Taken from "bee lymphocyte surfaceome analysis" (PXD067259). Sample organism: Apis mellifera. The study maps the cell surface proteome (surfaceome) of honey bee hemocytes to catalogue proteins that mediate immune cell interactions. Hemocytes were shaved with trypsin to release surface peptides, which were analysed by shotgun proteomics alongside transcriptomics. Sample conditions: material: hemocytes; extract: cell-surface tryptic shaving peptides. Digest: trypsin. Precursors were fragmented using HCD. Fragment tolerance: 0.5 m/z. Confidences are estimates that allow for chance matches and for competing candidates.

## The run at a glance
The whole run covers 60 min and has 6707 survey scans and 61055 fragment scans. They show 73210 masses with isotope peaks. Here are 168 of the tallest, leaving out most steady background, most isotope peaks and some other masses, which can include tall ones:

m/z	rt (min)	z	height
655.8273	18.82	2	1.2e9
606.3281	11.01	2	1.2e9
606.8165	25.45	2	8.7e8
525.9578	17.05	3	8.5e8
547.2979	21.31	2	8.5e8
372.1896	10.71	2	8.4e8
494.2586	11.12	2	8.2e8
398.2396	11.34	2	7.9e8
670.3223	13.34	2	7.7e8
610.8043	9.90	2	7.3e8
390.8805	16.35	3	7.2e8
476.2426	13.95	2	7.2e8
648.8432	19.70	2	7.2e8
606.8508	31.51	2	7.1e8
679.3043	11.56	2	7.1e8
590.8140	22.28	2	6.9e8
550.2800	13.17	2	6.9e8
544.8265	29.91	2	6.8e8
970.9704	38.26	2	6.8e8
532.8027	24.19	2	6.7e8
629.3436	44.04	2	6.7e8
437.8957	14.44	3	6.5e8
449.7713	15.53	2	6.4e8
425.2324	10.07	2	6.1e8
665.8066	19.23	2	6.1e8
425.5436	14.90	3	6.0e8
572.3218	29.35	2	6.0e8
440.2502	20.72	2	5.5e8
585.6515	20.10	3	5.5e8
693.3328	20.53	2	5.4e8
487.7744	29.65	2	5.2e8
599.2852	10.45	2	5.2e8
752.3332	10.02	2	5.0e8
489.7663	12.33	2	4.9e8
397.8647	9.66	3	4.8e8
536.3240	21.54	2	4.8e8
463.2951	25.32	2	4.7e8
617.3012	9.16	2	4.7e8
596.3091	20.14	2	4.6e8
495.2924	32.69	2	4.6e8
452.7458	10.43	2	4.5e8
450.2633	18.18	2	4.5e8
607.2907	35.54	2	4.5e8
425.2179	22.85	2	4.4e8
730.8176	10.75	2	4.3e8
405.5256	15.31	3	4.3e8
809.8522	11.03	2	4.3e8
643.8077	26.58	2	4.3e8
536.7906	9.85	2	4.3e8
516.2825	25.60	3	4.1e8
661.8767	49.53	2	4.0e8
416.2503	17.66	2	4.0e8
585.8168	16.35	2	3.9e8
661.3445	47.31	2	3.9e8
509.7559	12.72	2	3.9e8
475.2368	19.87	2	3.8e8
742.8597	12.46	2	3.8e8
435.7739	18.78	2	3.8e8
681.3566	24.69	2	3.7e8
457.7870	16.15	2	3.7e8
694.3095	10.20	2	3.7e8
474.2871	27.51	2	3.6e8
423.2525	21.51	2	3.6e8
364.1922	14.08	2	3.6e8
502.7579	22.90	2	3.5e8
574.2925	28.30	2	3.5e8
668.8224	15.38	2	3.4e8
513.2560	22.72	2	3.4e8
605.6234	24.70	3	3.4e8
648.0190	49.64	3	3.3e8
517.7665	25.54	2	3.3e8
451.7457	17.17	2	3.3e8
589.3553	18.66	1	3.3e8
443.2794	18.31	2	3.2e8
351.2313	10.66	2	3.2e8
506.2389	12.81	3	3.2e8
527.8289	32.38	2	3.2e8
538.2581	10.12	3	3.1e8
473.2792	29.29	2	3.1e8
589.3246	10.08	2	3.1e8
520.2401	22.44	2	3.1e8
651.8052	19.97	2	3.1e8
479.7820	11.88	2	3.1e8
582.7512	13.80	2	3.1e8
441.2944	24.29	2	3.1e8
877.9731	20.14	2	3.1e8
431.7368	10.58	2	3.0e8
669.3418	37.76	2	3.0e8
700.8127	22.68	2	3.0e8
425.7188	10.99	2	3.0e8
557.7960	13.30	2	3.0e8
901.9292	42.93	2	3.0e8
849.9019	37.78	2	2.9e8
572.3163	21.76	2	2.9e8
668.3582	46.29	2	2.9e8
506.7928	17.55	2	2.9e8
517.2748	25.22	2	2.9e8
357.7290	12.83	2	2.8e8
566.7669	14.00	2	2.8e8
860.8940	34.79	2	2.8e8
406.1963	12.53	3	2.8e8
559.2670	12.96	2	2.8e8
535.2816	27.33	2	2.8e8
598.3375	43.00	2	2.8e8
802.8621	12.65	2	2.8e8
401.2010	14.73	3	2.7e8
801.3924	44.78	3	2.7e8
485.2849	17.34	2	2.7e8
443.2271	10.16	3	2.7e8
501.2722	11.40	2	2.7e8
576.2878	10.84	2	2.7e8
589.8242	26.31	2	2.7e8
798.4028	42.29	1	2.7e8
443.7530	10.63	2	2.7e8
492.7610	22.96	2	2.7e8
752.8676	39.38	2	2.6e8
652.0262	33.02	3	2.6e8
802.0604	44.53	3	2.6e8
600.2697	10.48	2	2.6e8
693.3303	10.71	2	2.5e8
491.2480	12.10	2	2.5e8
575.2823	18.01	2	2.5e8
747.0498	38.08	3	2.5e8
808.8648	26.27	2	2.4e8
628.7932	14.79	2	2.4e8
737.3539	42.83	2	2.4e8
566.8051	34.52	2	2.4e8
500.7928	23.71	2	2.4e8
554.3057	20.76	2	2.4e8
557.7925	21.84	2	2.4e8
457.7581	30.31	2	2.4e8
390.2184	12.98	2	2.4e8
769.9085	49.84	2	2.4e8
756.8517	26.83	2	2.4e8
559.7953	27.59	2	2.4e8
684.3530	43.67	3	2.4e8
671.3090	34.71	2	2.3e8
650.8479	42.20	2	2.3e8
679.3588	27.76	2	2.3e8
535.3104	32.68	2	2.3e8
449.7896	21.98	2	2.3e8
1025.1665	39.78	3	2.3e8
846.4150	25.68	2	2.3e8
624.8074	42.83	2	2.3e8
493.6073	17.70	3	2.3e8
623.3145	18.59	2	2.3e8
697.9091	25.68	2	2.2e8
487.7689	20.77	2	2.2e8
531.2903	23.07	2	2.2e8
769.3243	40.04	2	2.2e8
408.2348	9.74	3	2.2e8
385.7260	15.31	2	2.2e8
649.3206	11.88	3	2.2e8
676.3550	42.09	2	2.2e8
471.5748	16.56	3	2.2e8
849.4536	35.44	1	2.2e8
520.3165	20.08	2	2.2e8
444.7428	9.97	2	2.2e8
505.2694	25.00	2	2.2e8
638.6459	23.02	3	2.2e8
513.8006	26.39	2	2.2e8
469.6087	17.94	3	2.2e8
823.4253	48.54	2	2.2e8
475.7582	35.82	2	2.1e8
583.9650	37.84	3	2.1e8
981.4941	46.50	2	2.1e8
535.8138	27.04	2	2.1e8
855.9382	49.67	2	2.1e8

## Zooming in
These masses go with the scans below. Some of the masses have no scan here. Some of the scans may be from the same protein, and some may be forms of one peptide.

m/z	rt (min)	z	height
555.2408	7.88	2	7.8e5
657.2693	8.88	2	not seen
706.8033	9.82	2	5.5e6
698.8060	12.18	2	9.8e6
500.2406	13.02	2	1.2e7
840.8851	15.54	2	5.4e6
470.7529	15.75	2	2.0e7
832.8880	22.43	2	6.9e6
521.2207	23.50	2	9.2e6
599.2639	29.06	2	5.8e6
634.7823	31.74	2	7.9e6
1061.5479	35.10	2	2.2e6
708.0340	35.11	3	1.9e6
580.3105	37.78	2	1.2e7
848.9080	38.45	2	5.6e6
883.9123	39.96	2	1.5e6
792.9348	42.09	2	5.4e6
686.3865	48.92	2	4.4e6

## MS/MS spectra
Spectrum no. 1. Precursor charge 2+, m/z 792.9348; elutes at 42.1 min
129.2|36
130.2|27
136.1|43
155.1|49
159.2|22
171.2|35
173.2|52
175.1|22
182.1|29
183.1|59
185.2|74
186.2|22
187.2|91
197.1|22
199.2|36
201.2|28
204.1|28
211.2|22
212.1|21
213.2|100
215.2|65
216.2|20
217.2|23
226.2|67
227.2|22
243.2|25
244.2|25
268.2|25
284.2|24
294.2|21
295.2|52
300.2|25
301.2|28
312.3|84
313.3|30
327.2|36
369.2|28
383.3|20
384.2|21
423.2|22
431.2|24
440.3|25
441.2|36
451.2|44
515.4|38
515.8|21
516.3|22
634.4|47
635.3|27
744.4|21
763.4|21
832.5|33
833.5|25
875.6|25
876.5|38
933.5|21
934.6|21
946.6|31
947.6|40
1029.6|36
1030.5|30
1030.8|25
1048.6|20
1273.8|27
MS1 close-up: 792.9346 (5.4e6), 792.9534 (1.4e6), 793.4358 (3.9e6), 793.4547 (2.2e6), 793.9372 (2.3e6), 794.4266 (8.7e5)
Peptide matches:
* LEAHPLTIATAATLY (90%)
From: Cyclin-Q (412342, A0A7M7G954)
Fragment assignments:
ion	m/z
y1	182.1
y2	295.2
b2	243.2
b4	451.2
b8	875.6
b9	946.6
b7-H2O	744.4
b10-H2O	1029.6
a2	215.2
a4	423.2
imm. Y	136.1

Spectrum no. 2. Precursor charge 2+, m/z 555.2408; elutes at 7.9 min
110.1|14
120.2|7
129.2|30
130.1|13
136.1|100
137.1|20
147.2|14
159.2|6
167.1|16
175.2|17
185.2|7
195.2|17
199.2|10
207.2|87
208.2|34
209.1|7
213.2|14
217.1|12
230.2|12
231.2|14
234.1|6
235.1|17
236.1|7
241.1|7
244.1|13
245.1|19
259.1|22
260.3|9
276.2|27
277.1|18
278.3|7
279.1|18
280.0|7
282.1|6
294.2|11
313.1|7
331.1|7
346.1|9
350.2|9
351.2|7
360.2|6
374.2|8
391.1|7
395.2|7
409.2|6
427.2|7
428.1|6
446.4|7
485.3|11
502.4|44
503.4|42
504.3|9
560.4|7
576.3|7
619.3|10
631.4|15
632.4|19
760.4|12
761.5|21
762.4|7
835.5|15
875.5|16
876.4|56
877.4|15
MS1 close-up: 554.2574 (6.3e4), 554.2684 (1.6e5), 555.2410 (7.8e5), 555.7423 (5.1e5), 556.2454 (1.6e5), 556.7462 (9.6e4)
Peptide matches:
* AYDEEPETR (99%)
From: Cyclin-Q (412342, A0A7M7G954)
Fragment assignments:
ion	m/z
y1	175.2
y2	276.2
y4	502.4
y5	631.4
y6	760.4
y7	875.5
b2	235.1
b3	350.2
y4-NH3	485.3
b2-H2O	217.1
a2	207.2
imm. Y	136.1

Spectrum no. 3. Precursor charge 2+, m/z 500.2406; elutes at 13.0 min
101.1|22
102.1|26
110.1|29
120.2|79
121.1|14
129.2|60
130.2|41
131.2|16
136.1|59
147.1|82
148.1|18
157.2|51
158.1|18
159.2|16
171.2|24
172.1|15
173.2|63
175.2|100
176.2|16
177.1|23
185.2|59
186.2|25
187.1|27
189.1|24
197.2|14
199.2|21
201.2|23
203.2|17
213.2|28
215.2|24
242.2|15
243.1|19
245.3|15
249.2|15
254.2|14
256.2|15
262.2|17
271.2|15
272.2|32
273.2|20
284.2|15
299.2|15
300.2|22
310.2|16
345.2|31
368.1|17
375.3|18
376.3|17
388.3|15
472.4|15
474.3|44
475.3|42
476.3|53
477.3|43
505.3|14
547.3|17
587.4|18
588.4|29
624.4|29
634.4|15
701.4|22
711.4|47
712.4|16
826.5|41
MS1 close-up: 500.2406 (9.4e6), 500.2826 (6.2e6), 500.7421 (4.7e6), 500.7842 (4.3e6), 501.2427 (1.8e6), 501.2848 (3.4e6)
Peptide matches:
* SSDSFTISR (99%)
From: Cyclin-Q (412342, A0A7M7G954)
Fragment assignments:
ion	m/z
y3	375.3
y4	476.3
b3-H2O	272.2
a2	147.1
y1-H2O or b2-H2O	157.2
y1 or b2	175.2
y2 or a3	262.2
imm. F	120.2

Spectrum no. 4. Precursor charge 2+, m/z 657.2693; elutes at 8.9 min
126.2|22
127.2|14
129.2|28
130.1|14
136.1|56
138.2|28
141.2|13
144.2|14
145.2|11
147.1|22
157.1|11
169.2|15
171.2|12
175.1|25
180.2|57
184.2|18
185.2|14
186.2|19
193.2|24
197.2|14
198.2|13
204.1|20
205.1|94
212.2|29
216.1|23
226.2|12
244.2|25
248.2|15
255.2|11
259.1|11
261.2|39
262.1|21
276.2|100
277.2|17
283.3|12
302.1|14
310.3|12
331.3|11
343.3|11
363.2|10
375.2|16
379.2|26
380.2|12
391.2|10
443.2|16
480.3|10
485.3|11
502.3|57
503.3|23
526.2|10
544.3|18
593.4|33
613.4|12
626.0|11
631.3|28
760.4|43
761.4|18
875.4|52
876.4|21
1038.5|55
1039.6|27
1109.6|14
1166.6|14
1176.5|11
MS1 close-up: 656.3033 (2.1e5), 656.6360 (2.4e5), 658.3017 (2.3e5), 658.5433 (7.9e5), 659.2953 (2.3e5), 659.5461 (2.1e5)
Relative to scan 2, this peptide measures about 204.06 Da heavier. The peaks in common include that scan's y1, y2, y4, y5, y6 and y7.
Peptide matches:
* M[+15.9949]GAYDEEPETR (99%)
From: Cyclin-Q (412342, A0A7M7G954)
Fragment assignments:
ion	m/z
y1	175.1
y2	276.2
y4	502.3
y5	631.3
y6	760.4
y7	875.4
y8	1038.5
y9	1109.6
y10	1166.6
b2	205.1
y1-H2O	157.1
y4-NH3	485.3
y5-H2O	613.4
a3	248.2
imm. Y	136.1
y4+i	503.3
y6+i	761.4
y7+i	876.4
y8+i	1039.6

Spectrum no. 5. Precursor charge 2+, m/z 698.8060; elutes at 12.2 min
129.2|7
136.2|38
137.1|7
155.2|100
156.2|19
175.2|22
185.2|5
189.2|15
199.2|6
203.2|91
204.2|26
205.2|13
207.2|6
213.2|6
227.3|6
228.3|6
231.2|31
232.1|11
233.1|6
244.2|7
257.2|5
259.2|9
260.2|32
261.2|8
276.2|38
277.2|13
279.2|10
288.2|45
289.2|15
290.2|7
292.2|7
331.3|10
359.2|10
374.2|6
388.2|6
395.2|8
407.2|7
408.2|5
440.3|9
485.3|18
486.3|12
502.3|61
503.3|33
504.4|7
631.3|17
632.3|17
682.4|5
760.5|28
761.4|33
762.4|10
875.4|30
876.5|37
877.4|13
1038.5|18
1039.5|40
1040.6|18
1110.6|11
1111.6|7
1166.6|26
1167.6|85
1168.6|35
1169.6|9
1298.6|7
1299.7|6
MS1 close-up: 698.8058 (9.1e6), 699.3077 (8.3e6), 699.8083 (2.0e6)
Against scan 2, this peptide measures about 287.13 Da heavier. Shared peaks include that scan's y1, y2, y4, y5, y6 and y7.
Peptide matches:
* VMGAYDEEPETR (99%)
From: Cyclin-Q (412342, A0A7M7G954)
Fragment assignments:
ion	m/z
y1	175.2
y2	276.2
y4	502.3
y5	631.3
y6	760.5
y7	875.4
y8	1038.5
y10	1166.6
b2	231.2
b3	288.2
b4	359.2
y2-NH3	259.2
y3-NH3	388.2
y4-NH3	485.3
b2-H2O	213.2
a2	203.2
a3	260.2
a4	331.3
imm. Y	136.2

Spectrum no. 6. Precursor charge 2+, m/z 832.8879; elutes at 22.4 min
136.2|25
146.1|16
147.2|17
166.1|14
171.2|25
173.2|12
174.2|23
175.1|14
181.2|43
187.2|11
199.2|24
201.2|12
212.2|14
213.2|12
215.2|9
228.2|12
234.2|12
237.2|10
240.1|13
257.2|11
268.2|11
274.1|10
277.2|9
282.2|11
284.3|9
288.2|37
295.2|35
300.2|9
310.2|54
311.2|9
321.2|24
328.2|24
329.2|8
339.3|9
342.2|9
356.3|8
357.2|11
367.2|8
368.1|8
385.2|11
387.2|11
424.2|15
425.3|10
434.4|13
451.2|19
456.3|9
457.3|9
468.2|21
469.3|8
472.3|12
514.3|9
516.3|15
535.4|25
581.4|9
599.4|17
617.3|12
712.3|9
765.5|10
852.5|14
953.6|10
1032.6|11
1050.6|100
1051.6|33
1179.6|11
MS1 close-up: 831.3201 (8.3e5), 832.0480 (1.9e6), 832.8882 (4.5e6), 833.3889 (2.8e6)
Peptide matches:
* [+42.0106]-MNPTEPTSTETLSSK (99%)
From: Cyclin-Q (412342, A0A7M7G954)
Fragment assignments:
ion	m/z
y1	147.2
y2	234.2
y3	321.2
y4	434.4
y5	535.4
y7	765.5
y8	852.5
y9	953.6
y10	1050.6
y11	1179.6
b1	174.2
b2	288.2
b3	385.2
b6	712.3
y10-H2O	1032.6
b3-H2O	367.2
b4-H2O	468.2
a1	146.1
a3	357.2
y10+i	1051.6

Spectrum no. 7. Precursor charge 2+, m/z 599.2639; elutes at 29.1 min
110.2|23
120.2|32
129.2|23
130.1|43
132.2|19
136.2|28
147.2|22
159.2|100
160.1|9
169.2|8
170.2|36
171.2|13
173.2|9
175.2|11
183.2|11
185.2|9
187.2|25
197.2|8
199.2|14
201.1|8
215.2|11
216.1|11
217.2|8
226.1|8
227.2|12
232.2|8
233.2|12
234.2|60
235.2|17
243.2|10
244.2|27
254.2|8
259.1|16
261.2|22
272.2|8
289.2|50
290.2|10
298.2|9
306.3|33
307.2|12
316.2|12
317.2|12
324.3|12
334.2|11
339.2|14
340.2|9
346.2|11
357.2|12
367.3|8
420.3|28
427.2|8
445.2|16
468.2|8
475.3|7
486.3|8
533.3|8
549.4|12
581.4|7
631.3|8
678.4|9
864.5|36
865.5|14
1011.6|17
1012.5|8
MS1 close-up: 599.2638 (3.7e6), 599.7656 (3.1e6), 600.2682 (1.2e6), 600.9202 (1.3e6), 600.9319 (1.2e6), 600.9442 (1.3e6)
Peptide matches:
* WFGEEEWSK (99%)
From: Cyclin-Q (412342, A0A7M7G954)
Fragment assignments:
ion	m/z
y1	147.2
y2	234.2
y3	420.3
y4	549.4
y5	678.4
y7	864.5
y8	1011.6
b2	334.2
y1-H2O	129.2
b2-H2O	316.2
b5-H2O	631.3
a2	306.3
imm. F	120.2
y7+i	865.5
y8+i	1012.5

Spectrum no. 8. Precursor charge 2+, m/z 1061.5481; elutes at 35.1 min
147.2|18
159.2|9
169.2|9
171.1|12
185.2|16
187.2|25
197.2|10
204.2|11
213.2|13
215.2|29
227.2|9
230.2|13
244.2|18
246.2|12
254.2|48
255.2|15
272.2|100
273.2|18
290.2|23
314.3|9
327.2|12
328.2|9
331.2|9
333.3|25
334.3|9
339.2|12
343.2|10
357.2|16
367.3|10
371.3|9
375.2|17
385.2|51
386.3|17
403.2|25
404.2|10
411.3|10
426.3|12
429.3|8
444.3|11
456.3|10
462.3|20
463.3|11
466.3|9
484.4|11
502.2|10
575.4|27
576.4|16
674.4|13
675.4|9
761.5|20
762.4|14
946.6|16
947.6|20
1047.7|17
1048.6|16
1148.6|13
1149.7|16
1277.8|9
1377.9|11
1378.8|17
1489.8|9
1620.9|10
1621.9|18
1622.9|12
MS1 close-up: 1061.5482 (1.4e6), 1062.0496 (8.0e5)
Peptide matches:
* STTIVDQTQTTGQSVLESVK (99%)
From: Protein NDRG3 isoform X7 (LOC413005, A0A7M7R6L0)
Fragment assignments:
ion	m/z
y1	147.2
y2	246.2
y3	333.3
y4	462.3
y5	575.4
y6	674.4
y7	761.5
y9	946.6
y10	1047.7
y11	1148.6
y13	1377.9
y15	1620.9
b3	290.2
b4	403.2
b5	502.2
y4-H2O	444.3
b2-H2O	171.1
b3-H2O	272.2
b4-H2O	385.2
b5-H2O	484.4
a4	375.2
b4-H2O+i	386.3

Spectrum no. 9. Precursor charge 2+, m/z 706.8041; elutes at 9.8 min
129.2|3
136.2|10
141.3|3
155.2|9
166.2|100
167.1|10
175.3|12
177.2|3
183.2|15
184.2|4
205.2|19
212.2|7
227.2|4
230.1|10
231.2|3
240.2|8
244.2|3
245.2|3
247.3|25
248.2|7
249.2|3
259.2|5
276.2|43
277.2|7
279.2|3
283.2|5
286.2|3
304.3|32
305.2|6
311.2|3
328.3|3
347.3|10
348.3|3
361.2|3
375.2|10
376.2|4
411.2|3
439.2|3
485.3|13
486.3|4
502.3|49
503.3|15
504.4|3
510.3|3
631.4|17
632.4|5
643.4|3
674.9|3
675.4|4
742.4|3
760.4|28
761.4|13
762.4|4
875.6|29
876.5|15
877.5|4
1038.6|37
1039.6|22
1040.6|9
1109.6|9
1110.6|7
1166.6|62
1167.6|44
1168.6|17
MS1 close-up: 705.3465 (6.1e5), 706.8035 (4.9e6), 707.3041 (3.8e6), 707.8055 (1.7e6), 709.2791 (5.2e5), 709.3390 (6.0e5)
Compared with scan 5, the neutral mass is about 16.00 Da heavier. Shared peaks include that scan's y1, y4, y5, y6, y7, y8 and y10. Shifted by that mass: that scan's b2 to 247.3, b3 to 304.3, b4 to 375.2.
Peptide matches:
* VM[+15.9949]GAYDEEPETR (99%)
From: Cyclin-Q (412342, A0A7M7G954)
Fragment assignments:
ion	m/z
y1	175.3
y4	502.3
y5	631.4
y6	760.4
y7	875.6
y8	1038.6
y9	1109.6
y10	1166.6
b2	247.3
b3	304.3
b4	375.2
y2-NH3	259.2
y4-NH3	485.3
y6-H2O	742.4
b2-NH3	230.1
b3-H2O	286.2
a4	347.3
a5	510.3
y2 or a3	276.2
imm. Y	136.2
b4+i	376.2
y4-NH3+i	486.3
y4+i	503.3
y5+i	632.4
y6+i	761.4
y7+i	876.5
y8+i	1039.6
y9+i	1110.6
y10+i	1167.6

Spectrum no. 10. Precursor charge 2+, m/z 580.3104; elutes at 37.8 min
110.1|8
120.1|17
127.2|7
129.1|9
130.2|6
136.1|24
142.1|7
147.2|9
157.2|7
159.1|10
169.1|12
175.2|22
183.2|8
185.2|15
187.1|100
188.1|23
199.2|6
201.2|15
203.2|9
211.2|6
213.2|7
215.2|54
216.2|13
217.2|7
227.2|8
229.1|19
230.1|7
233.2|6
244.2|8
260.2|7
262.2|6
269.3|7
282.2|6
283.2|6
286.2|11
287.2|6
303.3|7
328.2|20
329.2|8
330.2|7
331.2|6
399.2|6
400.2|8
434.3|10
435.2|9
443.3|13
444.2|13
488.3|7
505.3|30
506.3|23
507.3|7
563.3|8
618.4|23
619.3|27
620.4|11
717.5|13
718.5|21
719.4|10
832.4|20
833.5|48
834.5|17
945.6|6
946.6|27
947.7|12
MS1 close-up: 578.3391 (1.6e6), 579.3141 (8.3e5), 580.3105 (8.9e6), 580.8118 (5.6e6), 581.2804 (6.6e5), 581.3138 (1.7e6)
Peptide matches:
* DVIDVLAMQR (99%)
From: Cyclin-Q (412342, A0A7M7G954)
Fragment assignments:
ion	m/z
y1	175.2
y2	303.3
y3	434.3
y4	505.3
y5	618.4
y6	717.5
y7	832.4
y8	945.6
b2	215.2
b3	328.2
b4	443.3
y1-H2O	157.2
y2-NH3	286.2
y4-NH3	488.3
a2	187.1

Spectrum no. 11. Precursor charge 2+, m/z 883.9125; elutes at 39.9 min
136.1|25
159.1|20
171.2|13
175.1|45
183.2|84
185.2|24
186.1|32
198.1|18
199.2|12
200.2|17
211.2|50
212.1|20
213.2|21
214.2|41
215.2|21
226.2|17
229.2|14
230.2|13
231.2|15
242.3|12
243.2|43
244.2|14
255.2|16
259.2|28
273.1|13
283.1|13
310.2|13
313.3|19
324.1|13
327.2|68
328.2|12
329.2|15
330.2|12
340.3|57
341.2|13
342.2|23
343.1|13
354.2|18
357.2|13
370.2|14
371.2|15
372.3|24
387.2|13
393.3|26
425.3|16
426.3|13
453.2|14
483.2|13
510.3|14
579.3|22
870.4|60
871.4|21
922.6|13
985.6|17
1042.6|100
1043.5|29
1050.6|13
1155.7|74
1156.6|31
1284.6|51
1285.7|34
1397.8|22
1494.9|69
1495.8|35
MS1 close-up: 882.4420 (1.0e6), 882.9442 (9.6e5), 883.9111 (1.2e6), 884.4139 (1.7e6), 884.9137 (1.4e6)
Peptide matches:
* GSQPLELGDQYWSMR (99%)
From: Cyclin-Q (412342, A0A7M7G954)
Fragment assignments:
ion	m/z
y1	175.1
y3	393.3
y4	579.3
y6	870.4
y7	985.6
y8	1042.6
y9	1155.7
y10	1284.6
y11	1397.8
y12	1494.9
b3	273.1
b4	370.2
b5	483.2
b3-H2O	255.2
a4	342.2
imm. Y	136.1
imm. W	159.1
y6+i	871.4
y8+i	1043.5
y9+i	1156.6
y10+i	1285.7
y12+i	1495.8

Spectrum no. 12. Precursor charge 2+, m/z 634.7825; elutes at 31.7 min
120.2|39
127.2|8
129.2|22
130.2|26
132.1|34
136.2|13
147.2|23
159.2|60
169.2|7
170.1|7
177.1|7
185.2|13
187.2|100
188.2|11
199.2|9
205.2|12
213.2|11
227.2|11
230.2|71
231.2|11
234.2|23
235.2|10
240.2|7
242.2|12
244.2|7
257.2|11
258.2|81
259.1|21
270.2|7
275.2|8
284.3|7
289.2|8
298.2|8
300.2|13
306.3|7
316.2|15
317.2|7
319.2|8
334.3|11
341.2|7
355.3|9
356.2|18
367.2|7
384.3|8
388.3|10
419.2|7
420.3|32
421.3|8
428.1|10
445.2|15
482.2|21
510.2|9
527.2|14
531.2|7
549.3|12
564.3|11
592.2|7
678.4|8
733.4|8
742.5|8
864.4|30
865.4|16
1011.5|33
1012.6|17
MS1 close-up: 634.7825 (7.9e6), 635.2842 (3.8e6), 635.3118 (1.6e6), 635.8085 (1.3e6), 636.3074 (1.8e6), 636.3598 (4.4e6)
Relative to scan 7, the neutral mass is about 71.04 Da heavier. Shared peaks include scan 7's y1, y2, y3, y4, y5, y7 and y8.
Peptide matches:
* AWFGEEEWSK (98%)
From: Cyclin-Q (412342, A0A7M7G954)
Fragment assignments:
ion	m/z
y1	147.2
y2	234.2
y3	420.3
y4	549.3
y5	678.4
y7	864.4
y8	1011.5
b2	258.2
y1-H2O	129.2
y1-NH3	130.2
b2-H2O	240.2
a2	230.2
imm. F	120.2
imm. W	159.2
y3+i	421.3
y7+i	865.4
y8+i	1012.6

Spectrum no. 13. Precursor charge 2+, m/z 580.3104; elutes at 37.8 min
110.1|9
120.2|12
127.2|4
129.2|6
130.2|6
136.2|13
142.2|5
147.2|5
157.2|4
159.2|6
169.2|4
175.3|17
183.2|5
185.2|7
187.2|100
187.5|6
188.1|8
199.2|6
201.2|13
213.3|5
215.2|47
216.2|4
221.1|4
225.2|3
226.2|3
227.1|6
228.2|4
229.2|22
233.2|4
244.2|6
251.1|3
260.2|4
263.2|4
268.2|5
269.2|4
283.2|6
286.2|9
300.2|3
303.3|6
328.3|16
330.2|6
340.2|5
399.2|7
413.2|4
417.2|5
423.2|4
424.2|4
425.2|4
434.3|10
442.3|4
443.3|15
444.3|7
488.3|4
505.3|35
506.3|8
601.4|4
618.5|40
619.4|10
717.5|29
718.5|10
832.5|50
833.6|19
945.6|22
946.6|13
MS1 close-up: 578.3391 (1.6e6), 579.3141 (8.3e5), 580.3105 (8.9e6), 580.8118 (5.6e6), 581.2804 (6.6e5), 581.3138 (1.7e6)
Same precursor as scan 10 and at about the same time. Recurring here: that scan's y1, y2, y3, y4, y5, y6, y7 and y8.
Peptide matches:
* DVIDVLAMQR (99%)
From: Cyclin-Q (412342, A0A7M7G954)
Fragment assignments:
ion	m/z
y1	175.3
y2	303.3
y3	434.3
y4	505.3
y5	618.5
y6	717.5
y7	832.5
y8	945.6
b2	215.2
b3	328.3
b4	443.3
y1-H2O	157.2
y2-NH3	286.2
y4-NH3	488.3
y5-NH3	601.4
a2	187.2
a3	300.2
y4+i	506.3
y5+i	619.4
y6+i	718.5
y7+i	833.6
y8+i	946.6

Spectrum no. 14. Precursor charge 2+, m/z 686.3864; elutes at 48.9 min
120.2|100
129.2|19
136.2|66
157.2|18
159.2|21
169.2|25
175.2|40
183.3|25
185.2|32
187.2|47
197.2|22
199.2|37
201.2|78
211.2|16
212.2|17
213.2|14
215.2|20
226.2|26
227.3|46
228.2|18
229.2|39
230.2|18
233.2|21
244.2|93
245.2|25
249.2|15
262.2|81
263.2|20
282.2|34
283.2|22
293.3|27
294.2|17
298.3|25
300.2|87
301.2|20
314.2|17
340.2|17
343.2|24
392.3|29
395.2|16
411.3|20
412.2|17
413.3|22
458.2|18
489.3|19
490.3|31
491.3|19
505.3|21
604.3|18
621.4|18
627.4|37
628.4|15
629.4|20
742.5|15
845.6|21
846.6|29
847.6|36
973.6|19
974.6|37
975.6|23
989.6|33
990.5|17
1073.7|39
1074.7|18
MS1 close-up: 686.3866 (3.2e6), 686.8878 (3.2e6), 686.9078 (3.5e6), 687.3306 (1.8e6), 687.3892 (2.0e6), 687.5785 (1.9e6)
Peptide matches:
* DAIVQAELLIMR (90%)
From: Cyclin-Q (412342, A0A7M7G954)
Fragment assignments:
ion	m/z
y1	175.2
y7	845.6
y8	973.6
b2	187.2
b3	300.2
y1-H2O	157.2
y5-H2O	627.4
b2-H2O	169.2
b3-H2O	282.2
a2	159.2
y5-H2O+i	628.4

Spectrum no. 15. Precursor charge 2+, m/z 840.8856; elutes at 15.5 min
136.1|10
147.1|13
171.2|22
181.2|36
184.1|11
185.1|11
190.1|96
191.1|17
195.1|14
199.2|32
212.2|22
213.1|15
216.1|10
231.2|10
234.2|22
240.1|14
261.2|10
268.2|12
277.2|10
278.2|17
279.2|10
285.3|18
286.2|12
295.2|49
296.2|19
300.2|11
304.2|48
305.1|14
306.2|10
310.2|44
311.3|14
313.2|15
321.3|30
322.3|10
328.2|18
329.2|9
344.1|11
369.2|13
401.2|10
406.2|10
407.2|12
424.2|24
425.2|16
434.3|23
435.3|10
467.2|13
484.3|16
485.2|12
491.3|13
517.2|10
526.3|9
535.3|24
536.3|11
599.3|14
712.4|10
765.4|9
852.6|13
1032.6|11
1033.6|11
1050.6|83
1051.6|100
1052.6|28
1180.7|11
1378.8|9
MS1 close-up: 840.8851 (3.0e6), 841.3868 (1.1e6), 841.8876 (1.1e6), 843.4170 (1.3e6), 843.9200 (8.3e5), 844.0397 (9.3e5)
Against scan 6, this peptide measures about 16.00 Da heavier. Recurring here: that scan's y1, y2, y3, y4, y5, y7, y8 and y10. Shifted by that mass: that scan's b1 to 190.1, b2 to 304.2, b3 to 401.2.
Peptide matches:
* [+42.0106]-M[+15.9949]NPTEPTSTETLSSK (99%)
From: Cyclin-Q (412342, A0A7M7G954)
Fragment assignments:
ion	m/z
y1	147.1
y2	234.2
y3	321.3
y4	434.3
y5	535.3
y7	765.4
y8	852.6
y10	1050.6
b1	190.1
b2	304.2
b3	401.2
y10-H2O	1032.6
y10-NH3	1033.6
b4-H2O	484.3
y5+i	536.3

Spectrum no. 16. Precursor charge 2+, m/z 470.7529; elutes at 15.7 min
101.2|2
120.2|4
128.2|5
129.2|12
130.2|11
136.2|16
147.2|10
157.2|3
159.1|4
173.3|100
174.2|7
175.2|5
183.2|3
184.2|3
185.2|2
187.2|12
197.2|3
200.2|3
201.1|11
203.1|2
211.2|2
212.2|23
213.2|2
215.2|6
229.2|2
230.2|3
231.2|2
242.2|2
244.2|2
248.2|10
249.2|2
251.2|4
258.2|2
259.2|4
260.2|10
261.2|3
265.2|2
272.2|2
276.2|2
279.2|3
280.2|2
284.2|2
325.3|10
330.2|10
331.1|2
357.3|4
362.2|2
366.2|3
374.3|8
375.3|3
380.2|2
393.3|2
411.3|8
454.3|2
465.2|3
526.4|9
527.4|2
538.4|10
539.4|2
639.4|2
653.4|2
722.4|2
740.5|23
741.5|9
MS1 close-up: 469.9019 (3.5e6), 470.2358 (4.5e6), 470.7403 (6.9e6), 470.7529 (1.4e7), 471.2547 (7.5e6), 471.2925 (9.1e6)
Peptide matches:
* SITIDYTK (99%)
From: Cyclin-Q (412342, A0A7M7G954)
Fragment assignments:
ion	m/z
y1	147.2
y2	248.2
y3	411.3
y4	526.4
y5	639.4
y6	740.5
b2	201.1
y1-H2O	129.2
y2-H2O	230.2
y6-H2O	722.4
b2-H2O	183.2
b3-H2O	284.2
a2	173.3
imm. Y	136.2
y4+i	527.4
y6+i	741.5

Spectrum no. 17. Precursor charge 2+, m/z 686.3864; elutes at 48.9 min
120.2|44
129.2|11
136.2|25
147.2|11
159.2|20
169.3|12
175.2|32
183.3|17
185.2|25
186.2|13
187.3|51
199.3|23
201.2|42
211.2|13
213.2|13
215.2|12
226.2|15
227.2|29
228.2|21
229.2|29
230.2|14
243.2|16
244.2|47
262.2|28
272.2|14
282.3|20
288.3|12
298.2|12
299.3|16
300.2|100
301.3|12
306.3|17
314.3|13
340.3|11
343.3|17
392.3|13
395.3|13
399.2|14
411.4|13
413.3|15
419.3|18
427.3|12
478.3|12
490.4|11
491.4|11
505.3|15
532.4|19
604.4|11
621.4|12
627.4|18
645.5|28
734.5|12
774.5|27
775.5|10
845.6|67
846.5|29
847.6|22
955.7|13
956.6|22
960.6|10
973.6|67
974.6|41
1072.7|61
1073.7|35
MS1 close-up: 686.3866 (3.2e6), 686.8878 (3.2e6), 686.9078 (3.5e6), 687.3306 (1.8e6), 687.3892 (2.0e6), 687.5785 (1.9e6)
Same precursor as scan 14 and at about the same time. Shared peaks include that scan's b2, b3, y1, y7 and y8.
Peptide matches:
* DAIVQAELLIMR (99%)
From: Cyclin-Q (412342, A0A7M7G954)
Fragment assignments:
ion	m/z
y1	175.2
y2	306.3
y3	419.3
y4	532.4
y5	645.5
y6	774.5
y7	845.6
y8	973.6
y9	1072.7
b2	187.3
b3	300.2
b4	399.2
y2-H2O	288.3
y5-H2O	627.4
y8-NH3	956.6
b3-H2O	282.3
a2	159.2
a3	272.2
y6+i	775.5
y7+i	846.5
y8+i	974.6
y9+i	1073.7

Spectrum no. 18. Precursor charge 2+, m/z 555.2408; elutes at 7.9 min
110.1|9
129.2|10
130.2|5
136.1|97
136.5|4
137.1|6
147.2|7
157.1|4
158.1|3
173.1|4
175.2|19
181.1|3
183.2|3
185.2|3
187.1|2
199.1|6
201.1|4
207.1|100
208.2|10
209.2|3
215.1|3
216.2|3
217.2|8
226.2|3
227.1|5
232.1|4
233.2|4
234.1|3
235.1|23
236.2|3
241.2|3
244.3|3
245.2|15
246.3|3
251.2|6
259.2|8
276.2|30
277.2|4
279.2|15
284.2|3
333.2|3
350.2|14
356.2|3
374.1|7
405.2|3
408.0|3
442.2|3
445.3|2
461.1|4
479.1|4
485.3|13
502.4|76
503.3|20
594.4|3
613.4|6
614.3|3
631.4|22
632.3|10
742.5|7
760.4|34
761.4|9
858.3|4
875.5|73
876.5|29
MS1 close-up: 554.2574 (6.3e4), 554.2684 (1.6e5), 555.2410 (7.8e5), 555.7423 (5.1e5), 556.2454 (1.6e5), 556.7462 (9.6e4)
Same precursor as scan 2 and at about the same time. Shared peaks include that scan's b2, b3, y1, y2, y4, y5, y6 and y7.
Peptide matches:
* AYDEEPETR (99%)
From: Cyclin-Q (412342, A0A7M7G954)
Fragment assignments:
ion	m/z
y1	175.2
y2	276.2
y3	405.2
y4	502.4
y5	631.4
y6	760.4
y7	875.5
b2	235.1
b3	350.2
y2-NH3	259.2
y4-NH3	485.3
y5-H2O	613.4
b2-H2O	217.2
b4-H2O	461.1
a2	207.1
imm. Y	136.1
y4+i	503.3
y5+i	632.3
y6+i	761.4
y7+i	876.5

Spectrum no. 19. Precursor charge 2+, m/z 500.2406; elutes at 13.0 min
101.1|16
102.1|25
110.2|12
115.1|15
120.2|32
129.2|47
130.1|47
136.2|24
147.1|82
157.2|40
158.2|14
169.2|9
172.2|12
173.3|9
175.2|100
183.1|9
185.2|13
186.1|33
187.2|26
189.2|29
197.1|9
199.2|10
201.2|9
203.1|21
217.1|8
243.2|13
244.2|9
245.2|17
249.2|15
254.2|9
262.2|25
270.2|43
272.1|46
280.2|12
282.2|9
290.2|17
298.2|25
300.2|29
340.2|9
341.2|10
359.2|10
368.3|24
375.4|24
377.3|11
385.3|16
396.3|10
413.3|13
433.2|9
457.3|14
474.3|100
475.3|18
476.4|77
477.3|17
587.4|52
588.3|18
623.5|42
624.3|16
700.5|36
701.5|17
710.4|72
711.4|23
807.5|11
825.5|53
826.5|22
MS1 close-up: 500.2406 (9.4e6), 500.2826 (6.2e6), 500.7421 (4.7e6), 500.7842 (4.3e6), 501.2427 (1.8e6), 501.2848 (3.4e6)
Peptide matches:
* SSDSFTISR (99%)
From: Cyclin-Q (412342, A0A7M7G954)
Fragment assignments:
ion	m/z
y1	175.2
y3	375.4
y4	476.4
y5	623.5
y6	710.4
y7	825.5
y7²⁺	413.3
b3	290.2
b4	377.3
y2-NH3	245.2
b3-H2O	272.1
b4-H2O	359.2
a2	147.1
b2-H2O or y1-H2O	157.2
a3 or y2	262.2
b8-H2O or y7-H2O	807.5
imm. F	120.2
y4+i	477.3
y5+i	624.3
y6+i	711.4
y7+i	826.5

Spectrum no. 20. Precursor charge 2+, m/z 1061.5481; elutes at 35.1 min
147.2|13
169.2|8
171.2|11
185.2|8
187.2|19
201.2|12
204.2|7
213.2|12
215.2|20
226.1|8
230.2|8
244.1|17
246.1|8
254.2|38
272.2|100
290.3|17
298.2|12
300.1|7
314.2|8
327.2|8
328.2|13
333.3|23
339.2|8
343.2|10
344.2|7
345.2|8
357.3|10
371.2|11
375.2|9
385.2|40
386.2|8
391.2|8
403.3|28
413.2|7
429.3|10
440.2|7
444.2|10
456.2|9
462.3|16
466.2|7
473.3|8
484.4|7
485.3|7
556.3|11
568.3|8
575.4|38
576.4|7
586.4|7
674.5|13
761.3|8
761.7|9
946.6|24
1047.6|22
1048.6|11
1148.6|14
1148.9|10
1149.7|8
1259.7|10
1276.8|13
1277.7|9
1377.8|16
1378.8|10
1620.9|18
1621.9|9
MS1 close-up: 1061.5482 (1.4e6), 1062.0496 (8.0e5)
Same precursor as scan 8 and at about the same time. Recurring here: scan 8's y4, y5, y6, y7, y9, y10, y13 and y15.
Peptide matches:
* STTIVDQTQTTGQSVLESVK (99%)
From: Protein NDRG3 isoform X7 (LOC413005, A0A7M7R6L0)
Fragment assignments:
ion	m/z
y1	147.2
y2	246.1
y3	333.3
y4	462.3
y5	575.4
y6	674.5
y7	761.7
y9	946.6
y10	1047.6
y12	1276.8
y13	1377.8
y15	1620.9
b3	290.3
b4	403.3
y4-H2O	444.2
y12-NH3	1259.7
b2-H2O	171.2
b3-H2O	272.2
b4-H2O	385.2
b5-H2O	484.4
a4	375.2
y11 or a11	1148.6
b4-H2O+i	386.2
y5+i	576.4
y10+i	1048.6
y12+i	1277.7
y13+i	1378.8
y15+i	1621.9

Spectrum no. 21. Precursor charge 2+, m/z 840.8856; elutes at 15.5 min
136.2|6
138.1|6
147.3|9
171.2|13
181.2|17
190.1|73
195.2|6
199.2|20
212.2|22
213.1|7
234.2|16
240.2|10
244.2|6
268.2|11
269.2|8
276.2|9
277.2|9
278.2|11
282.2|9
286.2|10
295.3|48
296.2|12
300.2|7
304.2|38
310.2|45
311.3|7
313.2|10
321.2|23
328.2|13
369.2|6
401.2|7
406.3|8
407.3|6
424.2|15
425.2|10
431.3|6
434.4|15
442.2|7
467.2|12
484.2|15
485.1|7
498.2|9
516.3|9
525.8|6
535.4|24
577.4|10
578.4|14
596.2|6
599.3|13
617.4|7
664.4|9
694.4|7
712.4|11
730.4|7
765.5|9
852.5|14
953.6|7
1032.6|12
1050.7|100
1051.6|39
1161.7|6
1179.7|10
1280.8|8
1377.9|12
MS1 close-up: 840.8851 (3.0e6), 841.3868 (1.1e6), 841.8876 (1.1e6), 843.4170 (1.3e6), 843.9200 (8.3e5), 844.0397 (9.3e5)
Same precursor as scan 15 and at about the same time. The peaks in common include scan 15's y1, y2, y3, y4, y5, y7, y8 and y10.
Peptide matches:
* [+42.0106]-M[+15.9949]NPTEPTSTETLSSK (99%)
From: Cyclin-Q (412342, A0A7M7G954)
Fragment assignments:
ion	m/z
y1	147.3
y2	234.2
y3	321.2
y4	434.4
y5	535.4
y6	664.4
y7	765.5
y8	852.5
y9	953.6
y10	1050.7
y10²⁺	525.8
y11	1179.7
y12	1280.8
y13	1377.9
b1	190.1
b2	304.2
b3	401.2
y10-H2O	1032.6
y11-H2O	1161.7
b2-H2O	286.2
b4-H2O	484.2
a2	276.2
y10+i	1051.6

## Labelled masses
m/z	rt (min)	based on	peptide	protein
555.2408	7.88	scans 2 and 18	AYDEEPETR	Cyclin-Q (A0A7M7G954)
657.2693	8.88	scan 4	M[+15.9949]GAYDEEPETR	Cyclin-Q (A0A7M7G954)
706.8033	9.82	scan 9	VM[+15.9949]GAYDEEPETR	Cyclin-Q (A0A7M7G954)
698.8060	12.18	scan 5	VMGAYDEEPETR	Cyclin-Q (A0A7M7G954)
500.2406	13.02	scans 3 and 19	SSDSFTISR	Cyclin-Q (A0A7M7G954)
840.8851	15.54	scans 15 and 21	[+42.0106]-M[+15.9949]NPTEPTSTETLSSK	Cyclin-Q (A0A7M7G954)
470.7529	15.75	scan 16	SITIDYTK	Cyclin-Q (A0A7M7G954)
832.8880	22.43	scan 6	[+42.0106]-MNPTEPTSTETLSSK	Cyclin-Q (A0A7M7G954)
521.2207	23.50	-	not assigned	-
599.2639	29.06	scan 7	WFGEEEWSK	Cyclin-Q (A0A7M7G954)
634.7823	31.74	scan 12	AWFGEEEWSK	Cyclin-Q (A0A7M7G954)
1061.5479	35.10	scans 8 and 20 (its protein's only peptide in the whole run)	STTIVDQTQTTGQSVLESVK	Protein NDRG3 isoform X7 (A0A7M7R6L0) (rests on one peptide)
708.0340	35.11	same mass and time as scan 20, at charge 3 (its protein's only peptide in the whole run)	STTIVDQTQTTGQSVLESVK	Protein NDRG3 isoform X7 (A0A7M7R6L0) (rests on one peptide)
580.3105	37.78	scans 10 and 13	DVIDVLAMQR	Cyclin-Q (A0A7M7G954)
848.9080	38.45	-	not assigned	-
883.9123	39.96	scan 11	GSQPLELGDQYWSMR	Cyclin-Q (A0A7M7G954)
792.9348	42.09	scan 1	LEAHPLTIATAATLY	Cyclin-Q (A0A7M7G954)
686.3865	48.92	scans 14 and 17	DAIVQAELLIMR	Cyclin-Q (A0A7M7G954)

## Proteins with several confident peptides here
- Scans 1, 2, 3, 4, 5, 6, 7, 9, 10, 11, 12, 13, 14, 15, 16, 17, 18, 19 and 21: 12 peptides of Cyclin-Q (412342, A0A7M7G954). These scans cover residues 1-15, 18-27, 36-52, 61-75, 124-150, 174-183 and 258-269 of its 271 residues.